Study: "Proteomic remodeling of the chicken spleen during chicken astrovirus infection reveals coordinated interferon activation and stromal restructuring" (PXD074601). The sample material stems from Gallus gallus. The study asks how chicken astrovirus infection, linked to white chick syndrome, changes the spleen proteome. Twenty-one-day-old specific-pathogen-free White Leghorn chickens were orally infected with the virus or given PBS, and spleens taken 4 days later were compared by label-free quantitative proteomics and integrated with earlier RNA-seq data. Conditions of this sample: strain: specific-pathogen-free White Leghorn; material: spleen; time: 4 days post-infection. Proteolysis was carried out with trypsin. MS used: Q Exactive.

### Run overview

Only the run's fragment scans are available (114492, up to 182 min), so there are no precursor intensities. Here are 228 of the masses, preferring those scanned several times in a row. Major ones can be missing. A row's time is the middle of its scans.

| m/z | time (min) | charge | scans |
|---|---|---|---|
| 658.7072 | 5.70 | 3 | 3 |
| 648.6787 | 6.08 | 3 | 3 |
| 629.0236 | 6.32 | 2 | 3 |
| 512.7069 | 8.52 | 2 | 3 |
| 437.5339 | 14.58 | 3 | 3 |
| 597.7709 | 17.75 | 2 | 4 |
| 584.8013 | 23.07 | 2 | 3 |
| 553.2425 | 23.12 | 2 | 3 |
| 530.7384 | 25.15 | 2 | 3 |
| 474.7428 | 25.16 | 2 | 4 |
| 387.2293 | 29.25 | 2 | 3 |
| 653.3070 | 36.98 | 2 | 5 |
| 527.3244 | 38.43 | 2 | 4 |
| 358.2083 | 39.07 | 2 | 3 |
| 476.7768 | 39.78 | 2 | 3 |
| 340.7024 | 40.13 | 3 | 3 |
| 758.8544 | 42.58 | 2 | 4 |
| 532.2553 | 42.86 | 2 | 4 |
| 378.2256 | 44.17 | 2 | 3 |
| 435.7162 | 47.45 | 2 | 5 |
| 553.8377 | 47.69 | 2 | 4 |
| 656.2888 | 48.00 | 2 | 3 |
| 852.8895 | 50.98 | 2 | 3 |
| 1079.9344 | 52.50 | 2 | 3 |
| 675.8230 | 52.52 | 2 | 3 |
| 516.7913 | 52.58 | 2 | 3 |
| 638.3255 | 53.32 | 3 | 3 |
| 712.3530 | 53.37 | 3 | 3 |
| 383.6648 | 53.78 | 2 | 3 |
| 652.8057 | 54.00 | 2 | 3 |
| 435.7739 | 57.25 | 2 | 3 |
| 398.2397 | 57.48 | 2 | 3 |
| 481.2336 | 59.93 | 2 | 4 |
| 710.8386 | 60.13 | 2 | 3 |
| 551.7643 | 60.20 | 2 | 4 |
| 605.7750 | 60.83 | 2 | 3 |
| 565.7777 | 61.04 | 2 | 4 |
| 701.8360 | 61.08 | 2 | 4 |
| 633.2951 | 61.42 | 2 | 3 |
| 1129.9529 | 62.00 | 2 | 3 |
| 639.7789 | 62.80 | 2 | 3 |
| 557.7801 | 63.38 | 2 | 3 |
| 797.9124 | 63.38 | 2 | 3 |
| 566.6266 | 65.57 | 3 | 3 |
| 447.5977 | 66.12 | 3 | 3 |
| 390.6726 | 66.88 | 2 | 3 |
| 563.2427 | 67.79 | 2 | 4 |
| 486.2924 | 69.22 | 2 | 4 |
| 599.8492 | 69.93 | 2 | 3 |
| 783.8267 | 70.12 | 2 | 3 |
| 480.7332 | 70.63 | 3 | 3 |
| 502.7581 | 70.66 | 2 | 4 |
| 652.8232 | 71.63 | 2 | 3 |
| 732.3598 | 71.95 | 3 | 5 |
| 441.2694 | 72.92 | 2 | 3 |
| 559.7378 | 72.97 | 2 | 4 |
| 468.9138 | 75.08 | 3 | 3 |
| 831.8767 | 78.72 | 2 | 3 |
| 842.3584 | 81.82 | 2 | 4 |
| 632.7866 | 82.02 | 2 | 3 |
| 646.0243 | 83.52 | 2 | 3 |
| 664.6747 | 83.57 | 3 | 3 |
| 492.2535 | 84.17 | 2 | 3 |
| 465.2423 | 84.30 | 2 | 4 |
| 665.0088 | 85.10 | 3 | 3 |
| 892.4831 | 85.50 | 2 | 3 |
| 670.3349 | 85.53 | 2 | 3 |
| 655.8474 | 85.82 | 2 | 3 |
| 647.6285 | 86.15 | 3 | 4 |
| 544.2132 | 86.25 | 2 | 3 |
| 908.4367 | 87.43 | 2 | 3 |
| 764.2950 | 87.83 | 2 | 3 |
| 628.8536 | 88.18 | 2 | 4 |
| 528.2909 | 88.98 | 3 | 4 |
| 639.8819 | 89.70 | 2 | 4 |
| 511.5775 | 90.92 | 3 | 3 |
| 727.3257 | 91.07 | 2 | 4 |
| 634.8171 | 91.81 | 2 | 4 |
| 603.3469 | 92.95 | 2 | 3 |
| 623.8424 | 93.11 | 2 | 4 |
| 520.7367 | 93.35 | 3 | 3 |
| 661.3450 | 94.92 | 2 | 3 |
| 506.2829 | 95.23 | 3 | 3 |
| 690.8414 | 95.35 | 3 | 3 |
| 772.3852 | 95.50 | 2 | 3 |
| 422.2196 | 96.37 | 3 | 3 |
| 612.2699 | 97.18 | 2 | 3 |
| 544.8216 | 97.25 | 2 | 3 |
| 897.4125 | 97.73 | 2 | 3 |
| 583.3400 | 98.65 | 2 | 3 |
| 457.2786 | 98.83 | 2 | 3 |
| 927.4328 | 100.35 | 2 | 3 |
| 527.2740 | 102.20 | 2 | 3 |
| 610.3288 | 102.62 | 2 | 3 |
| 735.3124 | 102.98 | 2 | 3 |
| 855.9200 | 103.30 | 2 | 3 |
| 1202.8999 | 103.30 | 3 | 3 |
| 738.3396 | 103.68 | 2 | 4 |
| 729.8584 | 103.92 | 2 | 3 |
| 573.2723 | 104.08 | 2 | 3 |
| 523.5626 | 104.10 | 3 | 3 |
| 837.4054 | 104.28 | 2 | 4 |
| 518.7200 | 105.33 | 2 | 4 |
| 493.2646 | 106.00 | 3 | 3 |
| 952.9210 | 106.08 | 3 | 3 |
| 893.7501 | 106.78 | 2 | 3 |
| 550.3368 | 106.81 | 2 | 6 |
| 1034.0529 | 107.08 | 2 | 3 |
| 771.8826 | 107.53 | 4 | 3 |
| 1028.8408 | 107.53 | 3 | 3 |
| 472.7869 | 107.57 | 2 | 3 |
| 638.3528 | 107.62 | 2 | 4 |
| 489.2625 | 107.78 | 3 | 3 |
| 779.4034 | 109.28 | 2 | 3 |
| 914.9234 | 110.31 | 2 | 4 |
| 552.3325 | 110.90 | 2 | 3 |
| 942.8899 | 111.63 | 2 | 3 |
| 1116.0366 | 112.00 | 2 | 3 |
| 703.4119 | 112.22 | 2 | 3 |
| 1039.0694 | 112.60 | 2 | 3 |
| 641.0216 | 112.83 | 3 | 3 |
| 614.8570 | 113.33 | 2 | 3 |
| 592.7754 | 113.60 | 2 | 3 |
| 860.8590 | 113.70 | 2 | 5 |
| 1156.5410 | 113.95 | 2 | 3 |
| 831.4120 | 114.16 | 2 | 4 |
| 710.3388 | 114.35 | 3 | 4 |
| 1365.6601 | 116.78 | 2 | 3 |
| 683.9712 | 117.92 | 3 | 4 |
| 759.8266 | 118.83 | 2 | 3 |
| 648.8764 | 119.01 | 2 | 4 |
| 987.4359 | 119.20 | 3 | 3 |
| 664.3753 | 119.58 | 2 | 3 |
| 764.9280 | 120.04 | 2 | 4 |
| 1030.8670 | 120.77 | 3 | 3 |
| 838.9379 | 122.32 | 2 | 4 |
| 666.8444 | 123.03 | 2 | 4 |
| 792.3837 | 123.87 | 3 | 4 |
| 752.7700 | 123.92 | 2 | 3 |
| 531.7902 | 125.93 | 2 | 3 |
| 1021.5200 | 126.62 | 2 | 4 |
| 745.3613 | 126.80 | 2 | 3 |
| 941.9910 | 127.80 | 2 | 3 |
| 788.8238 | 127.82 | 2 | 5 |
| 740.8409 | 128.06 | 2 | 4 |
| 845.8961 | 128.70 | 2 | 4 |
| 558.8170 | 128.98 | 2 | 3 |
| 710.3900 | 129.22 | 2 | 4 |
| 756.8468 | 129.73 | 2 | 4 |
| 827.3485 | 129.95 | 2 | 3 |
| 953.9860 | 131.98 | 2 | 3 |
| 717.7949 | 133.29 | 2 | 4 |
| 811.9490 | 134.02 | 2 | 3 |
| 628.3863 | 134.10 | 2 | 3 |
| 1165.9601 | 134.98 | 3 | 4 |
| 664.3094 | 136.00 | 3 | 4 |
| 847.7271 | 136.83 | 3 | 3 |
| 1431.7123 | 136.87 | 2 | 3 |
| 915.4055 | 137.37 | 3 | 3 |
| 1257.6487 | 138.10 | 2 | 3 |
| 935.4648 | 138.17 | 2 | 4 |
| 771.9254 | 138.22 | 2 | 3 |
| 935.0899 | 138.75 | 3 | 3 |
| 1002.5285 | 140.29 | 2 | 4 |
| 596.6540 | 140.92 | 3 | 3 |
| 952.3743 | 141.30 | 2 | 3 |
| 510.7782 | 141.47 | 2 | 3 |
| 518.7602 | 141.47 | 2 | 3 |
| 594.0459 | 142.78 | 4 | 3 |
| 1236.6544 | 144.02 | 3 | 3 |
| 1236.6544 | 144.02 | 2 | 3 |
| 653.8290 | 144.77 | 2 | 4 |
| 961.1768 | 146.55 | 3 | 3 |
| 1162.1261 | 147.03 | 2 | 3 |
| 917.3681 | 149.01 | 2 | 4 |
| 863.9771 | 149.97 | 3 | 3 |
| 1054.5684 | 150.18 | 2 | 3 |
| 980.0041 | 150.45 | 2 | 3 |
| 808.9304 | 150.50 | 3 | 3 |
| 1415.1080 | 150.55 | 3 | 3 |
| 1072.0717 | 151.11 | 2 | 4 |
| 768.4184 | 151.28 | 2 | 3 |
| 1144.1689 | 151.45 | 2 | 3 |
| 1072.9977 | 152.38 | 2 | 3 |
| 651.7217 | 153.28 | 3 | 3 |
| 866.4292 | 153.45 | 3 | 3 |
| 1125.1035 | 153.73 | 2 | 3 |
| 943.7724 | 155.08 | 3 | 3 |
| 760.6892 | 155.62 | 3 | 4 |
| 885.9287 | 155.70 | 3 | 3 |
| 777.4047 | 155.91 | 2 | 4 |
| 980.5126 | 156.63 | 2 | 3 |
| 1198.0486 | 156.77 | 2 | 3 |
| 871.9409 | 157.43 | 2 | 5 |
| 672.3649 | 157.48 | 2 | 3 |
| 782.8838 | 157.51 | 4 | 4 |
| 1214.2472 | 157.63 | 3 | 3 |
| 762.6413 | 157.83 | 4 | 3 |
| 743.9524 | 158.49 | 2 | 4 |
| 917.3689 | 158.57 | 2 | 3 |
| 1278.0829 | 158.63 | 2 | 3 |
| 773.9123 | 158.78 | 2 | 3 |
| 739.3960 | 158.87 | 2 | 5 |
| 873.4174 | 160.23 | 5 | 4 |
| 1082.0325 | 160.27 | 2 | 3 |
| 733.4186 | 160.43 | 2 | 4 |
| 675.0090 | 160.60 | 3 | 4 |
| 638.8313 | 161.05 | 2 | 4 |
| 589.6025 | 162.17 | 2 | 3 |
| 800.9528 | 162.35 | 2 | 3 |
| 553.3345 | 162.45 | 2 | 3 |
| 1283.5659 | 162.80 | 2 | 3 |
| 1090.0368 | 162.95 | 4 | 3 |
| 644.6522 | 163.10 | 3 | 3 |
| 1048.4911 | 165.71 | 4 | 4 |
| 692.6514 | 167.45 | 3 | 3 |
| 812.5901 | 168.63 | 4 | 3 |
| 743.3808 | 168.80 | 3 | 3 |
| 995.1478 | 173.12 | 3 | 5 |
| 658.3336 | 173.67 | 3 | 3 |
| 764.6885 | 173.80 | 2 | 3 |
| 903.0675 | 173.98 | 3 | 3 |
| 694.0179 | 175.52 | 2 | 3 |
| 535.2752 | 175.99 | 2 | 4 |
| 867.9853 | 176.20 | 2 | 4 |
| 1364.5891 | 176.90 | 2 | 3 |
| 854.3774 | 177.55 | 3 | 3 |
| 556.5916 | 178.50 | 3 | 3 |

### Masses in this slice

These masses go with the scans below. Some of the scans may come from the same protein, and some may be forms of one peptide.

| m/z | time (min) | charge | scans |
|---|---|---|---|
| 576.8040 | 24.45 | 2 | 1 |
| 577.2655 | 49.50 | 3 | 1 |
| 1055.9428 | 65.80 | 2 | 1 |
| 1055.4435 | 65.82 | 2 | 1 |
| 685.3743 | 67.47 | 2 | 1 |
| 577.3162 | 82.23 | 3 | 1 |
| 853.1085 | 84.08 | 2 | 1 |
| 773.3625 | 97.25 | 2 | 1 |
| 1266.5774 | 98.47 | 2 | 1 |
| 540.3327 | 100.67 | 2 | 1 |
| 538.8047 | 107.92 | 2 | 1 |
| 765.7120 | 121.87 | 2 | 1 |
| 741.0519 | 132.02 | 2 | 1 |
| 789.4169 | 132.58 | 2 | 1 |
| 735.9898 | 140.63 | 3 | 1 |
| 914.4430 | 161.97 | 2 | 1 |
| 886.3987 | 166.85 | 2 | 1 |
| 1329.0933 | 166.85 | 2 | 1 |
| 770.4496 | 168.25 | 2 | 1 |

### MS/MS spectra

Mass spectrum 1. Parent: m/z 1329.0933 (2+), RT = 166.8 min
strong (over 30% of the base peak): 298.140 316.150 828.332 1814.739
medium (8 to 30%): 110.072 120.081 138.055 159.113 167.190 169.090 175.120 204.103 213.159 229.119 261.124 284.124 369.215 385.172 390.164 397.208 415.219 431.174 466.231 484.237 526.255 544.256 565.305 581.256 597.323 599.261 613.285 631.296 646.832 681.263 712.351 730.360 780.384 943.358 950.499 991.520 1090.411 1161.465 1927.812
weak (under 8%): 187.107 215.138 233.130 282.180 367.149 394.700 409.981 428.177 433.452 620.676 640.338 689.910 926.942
Rank 1: LDSVESVLPYEYTAFDFC[Methylthio]QAEGK (0.99)
Interpreted peaks: Imm-F 120.081; y2-17 187.107; VL internal 213.159; b2 229.119; PY-28 internal 233.130; PY internal 261.124; b3-18 298.140; b3 316.150; PYE internal 390.164; b4-18 397.208; b4 415.219; DSVE internal 431.174; b5-18 526.255; b5 544.256; b6-18 613.285; b6 631.296; y6 681.263; b7-18 712.351; b7 730.360; y7 828.332; y8 943.358; y10 1161.465; y15 1814.739; y16 1927.812

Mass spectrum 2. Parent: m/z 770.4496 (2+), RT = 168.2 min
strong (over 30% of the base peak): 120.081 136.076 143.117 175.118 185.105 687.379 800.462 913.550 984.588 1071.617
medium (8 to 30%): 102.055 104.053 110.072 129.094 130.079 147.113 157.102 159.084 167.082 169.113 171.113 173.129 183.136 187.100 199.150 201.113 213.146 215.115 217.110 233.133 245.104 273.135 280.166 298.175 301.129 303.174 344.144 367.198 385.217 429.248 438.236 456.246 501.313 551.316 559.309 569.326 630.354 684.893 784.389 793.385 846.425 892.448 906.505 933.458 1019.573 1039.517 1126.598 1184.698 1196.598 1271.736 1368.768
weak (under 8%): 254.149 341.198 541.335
Rank 1: FLLFLYLQQLNK (0.40) / GLTLSPGLLQPLSSR picked at isotope +1 (0.20)
Another sequence also explains some of the peaks.
Interpreted peaks (best match): Imm-F 120.081; Imm-Y 136.076; y1 147.113; y5 630.354; y7 906.505; y8 1019.573

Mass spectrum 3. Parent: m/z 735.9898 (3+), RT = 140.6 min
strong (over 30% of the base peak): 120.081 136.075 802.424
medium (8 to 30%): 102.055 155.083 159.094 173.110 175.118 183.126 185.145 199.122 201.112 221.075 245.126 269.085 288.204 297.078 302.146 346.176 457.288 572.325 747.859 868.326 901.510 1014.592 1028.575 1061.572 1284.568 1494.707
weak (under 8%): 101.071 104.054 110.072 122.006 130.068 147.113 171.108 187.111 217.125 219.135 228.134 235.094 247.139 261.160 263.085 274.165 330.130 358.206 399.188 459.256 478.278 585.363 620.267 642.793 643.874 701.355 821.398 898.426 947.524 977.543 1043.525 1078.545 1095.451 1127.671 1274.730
Rank 1: FC[Methylthio]NPGFPIGC[Methylthio]YITEDGRPK (0.99)
Interpreted peaks: Imm-E 102.055; Imm-F 120.081; Imm-Y 136.075; y1 147.113; b2 297.078; y4 457.288; y5 572.325; y11^2 642.793; y6 701.355; y13^2 747.859; y14^2 821.398; y16^2 898.426; y9 1078.545; y11 1284.568; y13 1494.707

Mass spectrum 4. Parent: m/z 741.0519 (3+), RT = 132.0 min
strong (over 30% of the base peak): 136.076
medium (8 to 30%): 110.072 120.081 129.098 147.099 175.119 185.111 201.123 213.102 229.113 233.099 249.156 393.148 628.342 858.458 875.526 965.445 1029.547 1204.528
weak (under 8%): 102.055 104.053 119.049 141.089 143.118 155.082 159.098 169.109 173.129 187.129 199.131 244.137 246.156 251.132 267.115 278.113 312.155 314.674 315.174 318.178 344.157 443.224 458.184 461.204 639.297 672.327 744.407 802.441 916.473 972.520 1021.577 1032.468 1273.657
Rank 1: YNDIDLTIDKDIYEHLIK (0.90)
Interpreted peaks: Imm-E 102.055; Imm-H 110.072; Imm-Y 136.076; b2 278.113; b3 393.148; NDID internal 458.184; y10-18^2 628.342; y12^2 744.407; y6 802.441; y14^2 858.458; y16^2 972.520; y17^2 1029.547; y10 1273.657

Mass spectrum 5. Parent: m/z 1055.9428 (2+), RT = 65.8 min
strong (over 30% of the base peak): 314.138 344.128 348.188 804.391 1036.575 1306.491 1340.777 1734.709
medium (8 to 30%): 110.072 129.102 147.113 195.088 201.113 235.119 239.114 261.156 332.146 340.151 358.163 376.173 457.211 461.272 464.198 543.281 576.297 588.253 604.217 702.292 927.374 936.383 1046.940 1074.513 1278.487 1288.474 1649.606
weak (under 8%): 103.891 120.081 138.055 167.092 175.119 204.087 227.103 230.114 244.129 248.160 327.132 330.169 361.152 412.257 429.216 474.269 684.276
Rank 1: HTHPDNPDC[Methylthio]SGVPMDISNK picked at isotope +1 (0.99)
Interpreted peaks: Imm-H 110.072; y1-18 129.102; y1 147.113; HP internal 235.119; b2 239.114; y2-17 244.129; y2 261.156; PDN internal 327.132; PMD internal 344.128; y3 348.188; b3-18 358.163; b3 376.173; PMDI internal 457.211; y4 461.272; y5 576.297; b5 588.253; b11^2 604.217; b6-18 684.276; b6 702.292; y7 804.391; y17-18^2 927.374; y17^2 936.383; p-17^2 1046.940; b12-18 1288.474; b12 1306.491; b15 1649.606; y16 1734.709

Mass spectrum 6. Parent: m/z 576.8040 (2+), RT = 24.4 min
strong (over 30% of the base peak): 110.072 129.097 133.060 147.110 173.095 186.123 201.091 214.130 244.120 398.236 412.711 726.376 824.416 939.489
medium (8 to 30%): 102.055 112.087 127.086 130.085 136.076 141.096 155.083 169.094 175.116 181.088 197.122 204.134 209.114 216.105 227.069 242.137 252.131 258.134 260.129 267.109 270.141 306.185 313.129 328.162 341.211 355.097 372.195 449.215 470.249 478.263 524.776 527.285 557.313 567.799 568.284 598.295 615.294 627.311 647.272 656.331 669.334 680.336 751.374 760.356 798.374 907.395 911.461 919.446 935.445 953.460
Rank 1: QLIEAHEQGK (0.90)
Interpreted peaks: Imm-E 102.055; Imm-H 110.072; y1-17 130.085; y1 147.110; y2-18 186.123; y2 204.134; p-18^2 567.799; p-17^2 568.284; y5 598.295; y6 669.334; y7 798.374; y8 911.461

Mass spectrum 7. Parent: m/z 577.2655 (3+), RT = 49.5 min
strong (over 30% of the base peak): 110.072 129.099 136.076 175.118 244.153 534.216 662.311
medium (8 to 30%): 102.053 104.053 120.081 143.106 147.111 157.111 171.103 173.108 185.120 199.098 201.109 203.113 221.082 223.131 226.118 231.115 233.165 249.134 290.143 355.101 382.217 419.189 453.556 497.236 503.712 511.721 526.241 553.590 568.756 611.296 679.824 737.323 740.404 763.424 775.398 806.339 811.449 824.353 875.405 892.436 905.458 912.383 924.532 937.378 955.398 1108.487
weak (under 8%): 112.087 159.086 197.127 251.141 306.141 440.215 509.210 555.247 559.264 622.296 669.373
Rank 1: AGNEHLDSMLKDEDR (0.99)
Interpreted peaks: Imm-M 104.053; Imm-H 110.072; Imm-R-17 112.087; y1 175.118; y2 290.143; y3 419.189; y8^2 497.236; b5 509.210; y4 534.216; y14^3 553.590; y10^2 611.296; b6 622.296; y5 662.311; y11^2 679.824; b7 737.323; y6 775.398; b8-18 806.339; b8 824.353; b9-18 937.378; b9 955.398; y9 1108.487

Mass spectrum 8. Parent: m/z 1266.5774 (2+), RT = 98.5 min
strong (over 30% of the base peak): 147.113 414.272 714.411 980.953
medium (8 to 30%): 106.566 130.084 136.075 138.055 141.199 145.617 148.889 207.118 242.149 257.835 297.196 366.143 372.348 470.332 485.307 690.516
Rank 1: LAGMEDNDEEDENELLTQAPVAK picked at isotope +1 (0.60)
Interpreted peaks: y1-17 130.084; y1 147.113; b3 242.149; y4 414.272; y5 485.307; y7 714.411

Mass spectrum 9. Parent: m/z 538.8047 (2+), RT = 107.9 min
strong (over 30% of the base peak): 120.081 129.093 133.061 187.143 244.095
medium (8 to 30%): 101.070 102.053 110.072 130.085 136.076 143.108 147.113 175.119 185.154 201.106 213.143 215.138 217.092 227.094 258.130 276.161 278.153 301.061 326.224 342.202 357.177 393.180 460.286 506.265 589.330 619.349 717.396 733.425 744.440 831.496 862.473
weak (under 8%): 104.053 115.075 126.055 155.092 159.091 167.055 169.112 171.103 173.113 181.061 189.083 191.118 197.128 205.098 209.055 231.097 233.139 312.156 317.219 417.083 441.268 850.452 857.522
Rank 1: TLETMLAAVK (0.60)
Interpreted peaks: Imm-M 104.053; y1-17 130.085; y1 147.113; a2 187.143; b2-18 197.128; b2 215.138; y3 317.219; y7 733.425; y8 862.473

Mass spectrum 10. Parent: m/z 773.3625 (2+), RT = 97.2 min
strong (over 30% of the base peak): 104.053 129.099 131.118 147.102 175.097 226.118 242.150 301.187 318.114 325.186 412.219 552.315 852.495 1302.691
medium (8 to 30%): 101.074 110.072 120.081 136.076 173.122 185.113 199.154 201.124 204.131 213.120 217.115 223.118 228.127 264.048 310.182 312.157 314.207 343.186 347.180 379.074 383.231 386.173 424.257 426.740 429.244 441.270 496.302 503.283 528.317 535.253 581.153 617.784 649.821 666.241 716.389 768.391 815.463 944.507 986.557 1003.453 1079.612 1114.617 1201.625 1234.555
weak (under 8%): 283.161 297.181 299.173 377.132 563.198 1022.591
Rank 1: MADC[Methylthio]GGLPQVVQPGK (0.99)
Interpreted peaks: Imm-M 104.053; y2 204.131; C[Methylthio]GG internal 264.048; y3 301.187; b3 318.114; PQV internal 325.186; C[Methylthio]GGL internal 377.132; DC[Methylthio]GG internal 379.074; y4-17 412.219; PQVV internal 424.257; y4 429.244; y10-17^2 503.283; y5 528.317; PQVVQ internal 552.315; b6 581.153; y8 852.495; y10 1022.591; y11 1079.612

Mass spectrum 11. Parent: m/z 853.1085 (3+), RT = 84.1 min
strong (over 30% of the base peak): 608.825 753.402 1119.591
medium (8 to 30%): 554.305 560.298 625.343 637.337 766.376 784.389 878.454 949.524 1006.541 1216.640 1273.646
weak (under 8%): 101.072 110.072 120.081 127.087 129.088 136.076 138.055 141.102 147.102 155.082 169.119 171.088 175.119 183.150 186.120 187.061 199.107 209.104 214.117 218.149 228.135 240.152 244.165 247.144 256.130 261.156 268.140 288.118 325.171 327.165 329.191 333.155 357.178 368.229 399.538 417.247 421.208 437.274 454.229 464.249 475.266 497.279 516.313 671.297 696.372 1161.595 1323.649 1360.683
Rank 1: no peptide assigned

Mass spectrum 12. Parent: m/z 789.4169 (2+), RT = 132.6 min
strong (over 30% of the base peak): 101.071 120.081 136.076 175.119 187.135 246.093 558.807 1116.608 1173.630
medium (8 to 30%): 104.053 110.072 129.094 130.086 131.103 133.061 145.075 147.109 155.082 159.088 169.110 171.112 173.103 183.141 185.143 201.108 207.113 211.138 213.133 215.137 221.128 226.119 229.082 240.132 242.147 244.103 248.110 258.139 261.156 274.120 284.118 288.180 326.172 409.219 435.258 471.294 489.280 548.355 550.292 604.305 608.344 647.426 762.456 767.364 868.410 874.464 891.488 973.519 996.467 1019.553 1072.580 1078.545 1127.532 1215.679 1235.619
Rank 1: IGSFGPQEDVLFLR (0.99)
Interpreted peaks: Imm-Q 101.071; Imm-F 120.081; b2 171.112; y1 175.119; b3-18 240.132; y4 548.355; y9-17^2 550.292; y9^2 558.807; y5 647.426; y6 762.456; y7-17 874.464; y7 891.488; y8 1019.553; y9 1116.608; y10 1173.630

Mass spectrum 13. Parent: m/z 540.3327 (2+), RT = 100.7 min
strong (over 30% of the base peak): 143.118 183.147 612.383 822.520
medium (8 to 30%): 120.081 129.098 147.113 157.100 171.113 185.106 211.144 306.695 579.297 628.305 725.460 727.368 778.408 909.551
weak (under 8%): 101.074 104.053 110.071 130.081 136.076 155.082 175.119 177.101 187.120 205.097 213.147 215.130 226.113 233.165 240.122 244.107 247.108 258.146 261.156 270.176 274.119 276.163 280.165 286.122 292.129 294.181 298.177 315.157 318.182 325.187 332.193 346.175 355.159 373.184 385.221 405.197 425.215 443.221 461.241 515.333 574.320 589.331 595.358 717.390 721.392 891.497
Rank 1: VASPLPAVLGR (0.99)
Interpreted peaks: a2 143.118; b2 171.113; y1 175.119; PL-28 internal 183.147; PL internal 211.144; b3 258.146; SPL-18 internal 280.165; SPL internal 298.177; y6^2 306.695; y5 515.333; y6-17 595.358; y6 612.383; y8 822.520; y9 909.551
Apparently also in the isolation window: KQQQDVLGFLEANK, 3+, precursor 539.96. Ions: y1 147.113; y2 261.156; y3 332.193; b3 385.221; y5 574.320; b5 628.305; y6 721.392; b6 727.368; y7 778.408; y8 891.497

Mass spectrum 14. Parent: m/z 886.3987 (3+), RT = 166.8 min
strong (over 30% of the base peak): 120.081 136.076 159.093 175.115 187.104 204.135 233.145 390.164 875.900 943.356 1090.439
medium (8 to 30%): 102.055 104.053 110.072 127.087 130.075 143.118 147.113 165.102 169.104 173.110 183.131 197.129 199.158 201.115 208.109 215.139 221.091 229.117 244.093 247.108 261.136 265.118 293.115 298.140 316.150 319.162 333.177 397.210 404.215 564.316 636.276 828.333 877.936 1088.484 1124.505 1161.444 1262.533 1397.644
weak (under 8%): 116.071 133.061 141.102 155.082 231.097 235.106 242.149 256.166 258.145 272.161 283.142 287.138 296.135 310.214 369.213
Same neutral mass as scan 1, at another charge and at about the same time. Shared peaks include that scan's b2, b3, y7 and y8.
Rank 1: LDSVESVLPYEYTAFDFC[Methylthio]QAEGK (0.90)
Interpreted peaks: Imm-E 102.055; Imm-F 120.081; Imm-Y 136.076; y1 147.113; y2 204.135; b2 229.117; b3-18 298.140; VLP internal 310.214; b3 316.150; y3 333.177; PYE internal 390.164; b4-18 397.210; y4 404.215; y7 828.333; y8 943.356; y9 1090.439; y11 1262.533

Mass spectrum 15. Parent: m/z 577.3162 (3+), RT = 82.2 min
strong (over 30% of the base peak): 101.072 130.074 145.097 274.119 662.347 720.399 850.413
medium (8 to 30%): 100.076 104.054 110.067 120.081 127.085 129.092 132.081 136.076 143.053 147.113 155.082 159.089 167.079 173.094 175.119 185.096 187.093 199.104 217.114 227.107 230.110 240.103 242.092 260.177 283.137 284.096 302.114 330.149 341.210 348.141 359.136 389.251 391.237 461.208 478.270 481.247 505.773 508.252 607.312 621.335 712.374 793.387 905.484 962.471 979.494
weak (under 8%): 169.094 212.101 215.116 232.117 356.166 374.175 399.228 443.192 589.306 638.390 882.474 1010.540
Rank 1: KRPSENLGQVLFGER (0.90)
Interpreted peaks: Imm-Q 101.072; Imm-F 120.081; y1 175.119; b9^2 505.773; y4 508.252; y5 621.335; b6 712.374; y6 720.399; b8 882.474; y8 905.484; b9 1010.540
Apparently also in the isolation window: DWGMGTDTLR, 2+, precursor 576.26. Ions: b2 302.114; b3 359.136; y3 389.251; y6 662.347; y7 793.387; y8 850.413

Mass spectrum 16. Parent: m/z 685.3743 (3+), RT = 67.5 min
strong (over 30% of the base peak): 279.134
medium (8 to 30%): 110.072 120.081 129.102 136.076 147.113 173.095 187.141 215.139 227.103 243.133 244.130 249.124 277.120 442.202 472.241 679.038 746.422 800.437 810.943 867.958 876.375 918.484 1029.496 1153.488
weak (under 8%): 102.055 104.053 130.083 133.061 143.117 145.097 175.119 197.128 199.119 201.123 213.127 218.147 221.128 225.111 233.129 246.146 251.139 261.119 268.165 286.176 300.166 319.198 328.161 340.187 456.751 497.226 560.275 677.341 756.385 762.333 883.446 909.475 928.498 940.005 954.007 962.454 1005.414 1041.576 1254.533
Rank 1: RDLEIERPVIGVNENTAK picked at isotope +1 (0.90)
Interpreted peaks: Imm-E 102.055; y1-18 129.102; y1 147.113; y2-17 201.123; y2 218.147; b4-17^2 249.124; y3 319.198; b7^2 456.751; b4-17 497.226; p-18^3 679.038; b13^2 746.422; b6 756.385; b14^2 810.943; b15^2 867.958; b16-18^2 909.475; b16^2 918.484; y17-18^2 940.005; b17^2 954.007

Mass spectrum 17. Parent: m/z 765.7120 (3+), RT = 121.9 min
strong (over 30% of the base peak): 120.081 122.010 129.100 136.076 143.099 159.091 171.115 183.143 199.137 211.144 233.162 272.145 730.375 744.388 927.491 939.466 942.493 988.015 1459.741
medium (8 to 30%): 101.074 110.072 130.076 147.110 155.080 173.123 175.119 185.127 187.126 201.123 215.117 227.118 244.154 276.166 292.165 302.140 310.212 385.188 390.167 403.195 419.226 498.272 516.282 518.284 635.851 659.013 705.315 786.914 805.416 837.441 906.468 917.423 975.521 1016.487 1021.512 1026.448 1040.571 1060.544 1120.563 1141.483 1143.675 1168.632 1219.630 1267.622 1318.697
Rank 1: LGC[Methylthio]PGFTLPEYKPTPVEGGASK picked at isotope +1 (0.90)
Interpreted peaks: Imm-F 120.081; Imm-Y 136.076; y1 147.110; b2 171.115; PEY internal 390.167; PGFT internal 403.195; y5 419.226; PGFTL internal 516.282; y19^3 659.013; y14^2 730.375; y8 744.388; y15^2 786.914; y16^2 837.441; y10 942.493; y19^2 988.015; y14 1459.741

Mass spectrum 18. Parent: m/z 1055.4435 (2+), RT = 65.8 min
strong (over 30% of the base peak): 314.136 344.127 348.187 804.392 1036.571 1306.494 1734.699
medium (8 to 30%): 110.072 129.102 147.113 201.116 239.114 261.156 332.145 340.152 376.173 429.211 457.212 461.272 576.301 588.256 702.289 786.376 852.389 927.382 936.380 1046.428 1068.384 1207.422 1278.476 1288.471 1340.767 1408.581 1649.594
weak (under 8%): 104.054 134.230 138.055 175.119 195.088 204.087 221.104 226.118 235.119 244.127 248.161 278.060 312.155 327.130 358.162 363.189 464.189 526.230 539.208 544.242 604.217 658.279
Rank 1: HTHPDNPDC[Methylthio]SGVPMDISNK (0.99)
Interpreted peaks: Imm-M 104.054; Imm-H 110.072; y1-18 129.102; y1 147.113; b2-18 221.104; HP internal 235.119; b2 239.114; y2-17 244.127; y2 261.156; PDN internal 327.130; PMD internal 344.127; y3 348.187; b3-18 358.162; b3 376.173; PMDI internal 457.212; y4 461.272; HPDN internal 464.189; PDNPD internal 539.208; PMDIS internal 544.242; y5 576.301; b5 588.256; b11^2 604.217; b6 702.289; y7-18 786.376; y7 804.392; y17-18^2 927.382; y17^2 936.380; p-18^2 1046.428; b11 1207.422; b12-18 1288.471; b12 1306.494; y13 1408.581; b15 1649.594; y16 1734.699

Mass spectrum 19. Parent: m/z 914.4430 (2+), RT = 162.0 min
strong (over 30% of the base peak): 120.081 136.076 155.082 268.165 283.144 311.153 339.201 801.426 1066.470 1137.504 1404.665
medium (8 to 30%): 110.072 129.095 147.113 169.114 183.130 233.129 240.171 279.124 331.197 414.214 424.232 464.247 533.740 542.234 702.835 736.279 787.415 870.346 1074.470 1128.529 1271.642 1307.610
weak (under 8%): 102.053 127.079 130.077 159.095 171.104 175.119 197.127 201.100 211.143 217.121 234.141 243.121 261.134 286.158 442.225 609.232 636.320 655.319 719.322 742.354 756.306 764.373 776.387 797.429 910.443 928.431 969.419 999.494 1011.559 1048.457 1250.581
Rank 1: FYLPGLAPVNFC[Methylthio]EPSK (0.99)
Interpreted peaks: Imm-F 120.081; Imm-Y 136.076; y1 147.113; PG internal 155.082; PV internal 197.127; LP internal 211.143; y2-17 217.121; LPG internal 268.165; a2 283.144; y3 331.197; PGLA internal 339.201; y4-18 442.225; y9^2 533.740; y5 609.232; y13^2 702.835; PVNFC[Methylthio]E internal 736.279; y6 756.306; y7 870.346; y8 969.419; y9-18 1048.457; y9 1066.470; y10 1137.504; y11 1250.581; y12 1307.610; y13 1404.665

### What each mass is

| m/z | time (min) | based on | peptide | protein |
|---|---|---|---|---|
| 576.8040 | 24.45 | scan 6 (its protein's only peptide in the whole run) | QLIEAHEQGK | ELP3 (rests on one peptide) |
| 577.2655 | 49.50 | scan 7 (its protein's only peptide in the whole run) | AGNEHLDSMLKDEDR | TRADD (rests on one peptide) |
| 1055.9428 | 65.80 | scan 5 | HTHPDNPDC[Methylthio]SGVPMDISNK picked at isotope +1 | TM9SF2 |
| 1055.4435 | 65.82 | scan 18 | HTHPDNPDC[Methylthio]SGVPMDISNK | TM9SF2 |
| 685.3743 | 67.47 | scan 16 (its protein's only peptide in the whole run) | RDLEIERPVIGVNENTAK picked at isotope +1 | NDRG family member 3 (A0A8V0ZM92) (rests on one peptide) |
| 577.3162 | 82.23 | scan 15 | KRPSENLGQVLFGER | TM9SF2 |
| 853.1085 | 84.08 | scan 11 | unknown | - |
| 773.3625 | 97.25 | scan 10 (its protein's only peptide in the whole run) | MADC[Methylthio]GGLPQVVQPGK | NDRG family member 3 (A0A8V0ZM92) (rests on one peptide) |
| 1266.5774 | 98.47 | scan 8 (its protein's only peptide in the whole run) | LAGMEDNDEEDENELLTQAPVAK picked at isotope +1 (uncertain) | CC2D1B, if the peptide is right (rests on one peptide) |
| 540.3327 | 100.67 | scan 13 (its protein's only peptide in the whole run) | VASPLPAVLGR | MRPL30 (rests on one peptide) |
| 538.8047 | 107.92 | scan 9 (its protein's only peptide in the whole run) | TLETMLAAVK (uncertain) | CC2D1B, if the peptide is right (rests on one peptide) |
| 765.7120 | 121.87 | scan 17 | LGC[Methylthio]PGFTLPEYKPTPVEGGASK picked at isotope +1 | GCLC |
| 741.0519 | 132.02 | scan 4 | YNDIDLTIDKDIYEHLIK | GCLC |
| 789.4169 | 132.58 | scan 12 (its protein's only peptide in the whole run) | IGSFGPQEDVLFLR | ACAC (rests on one peptide) |
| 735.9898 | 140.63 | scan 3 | FC[Methylthio]NPGFPIGC[Methylthio]YITEDGRPK | TM9SF2 |
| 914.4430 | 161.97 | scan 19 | FYLPGLAPVNFC[Methylthio]EPSK | TM9SF2 |
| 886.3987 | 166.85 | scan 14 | LDSVESVLPYEYTAFDFC[Methylthio]QAEGK | TM9SF2 |
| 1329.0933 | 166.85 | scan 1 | LDSVESVLPYEYTAFDFC[Methylthio]QAEGK | TM9SF2 |
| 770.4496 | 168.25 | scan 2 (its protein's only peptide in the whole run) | FLLFLYLQQLNK (only a guess) | TBCCD1, if the peptide is right (rests on one peptide) |

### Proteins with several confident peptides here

- Scans 1, 3, 5, 14, 15, 18 and 19: 5 peptides of Transmembrane 9 superfamily member (TM9SF2, A0A8V0XMH2). These scans cover residues 24-39, 55-92, 164-182 and 233-251 of its 654 residues.
- Scans 4 and 17: 2 peptides of Glutamate--cysteine ligase (GCLC, F1NQZ9). These scans cover residues 150-171 and 344-361 of its 636 residues.
- Scans 10 and 16: 2 peptides of NDRG family member 3 (LOC107057310, A0A8V0ZM92). These scans cover residues 300-317 and 354-368 of its 441 residues.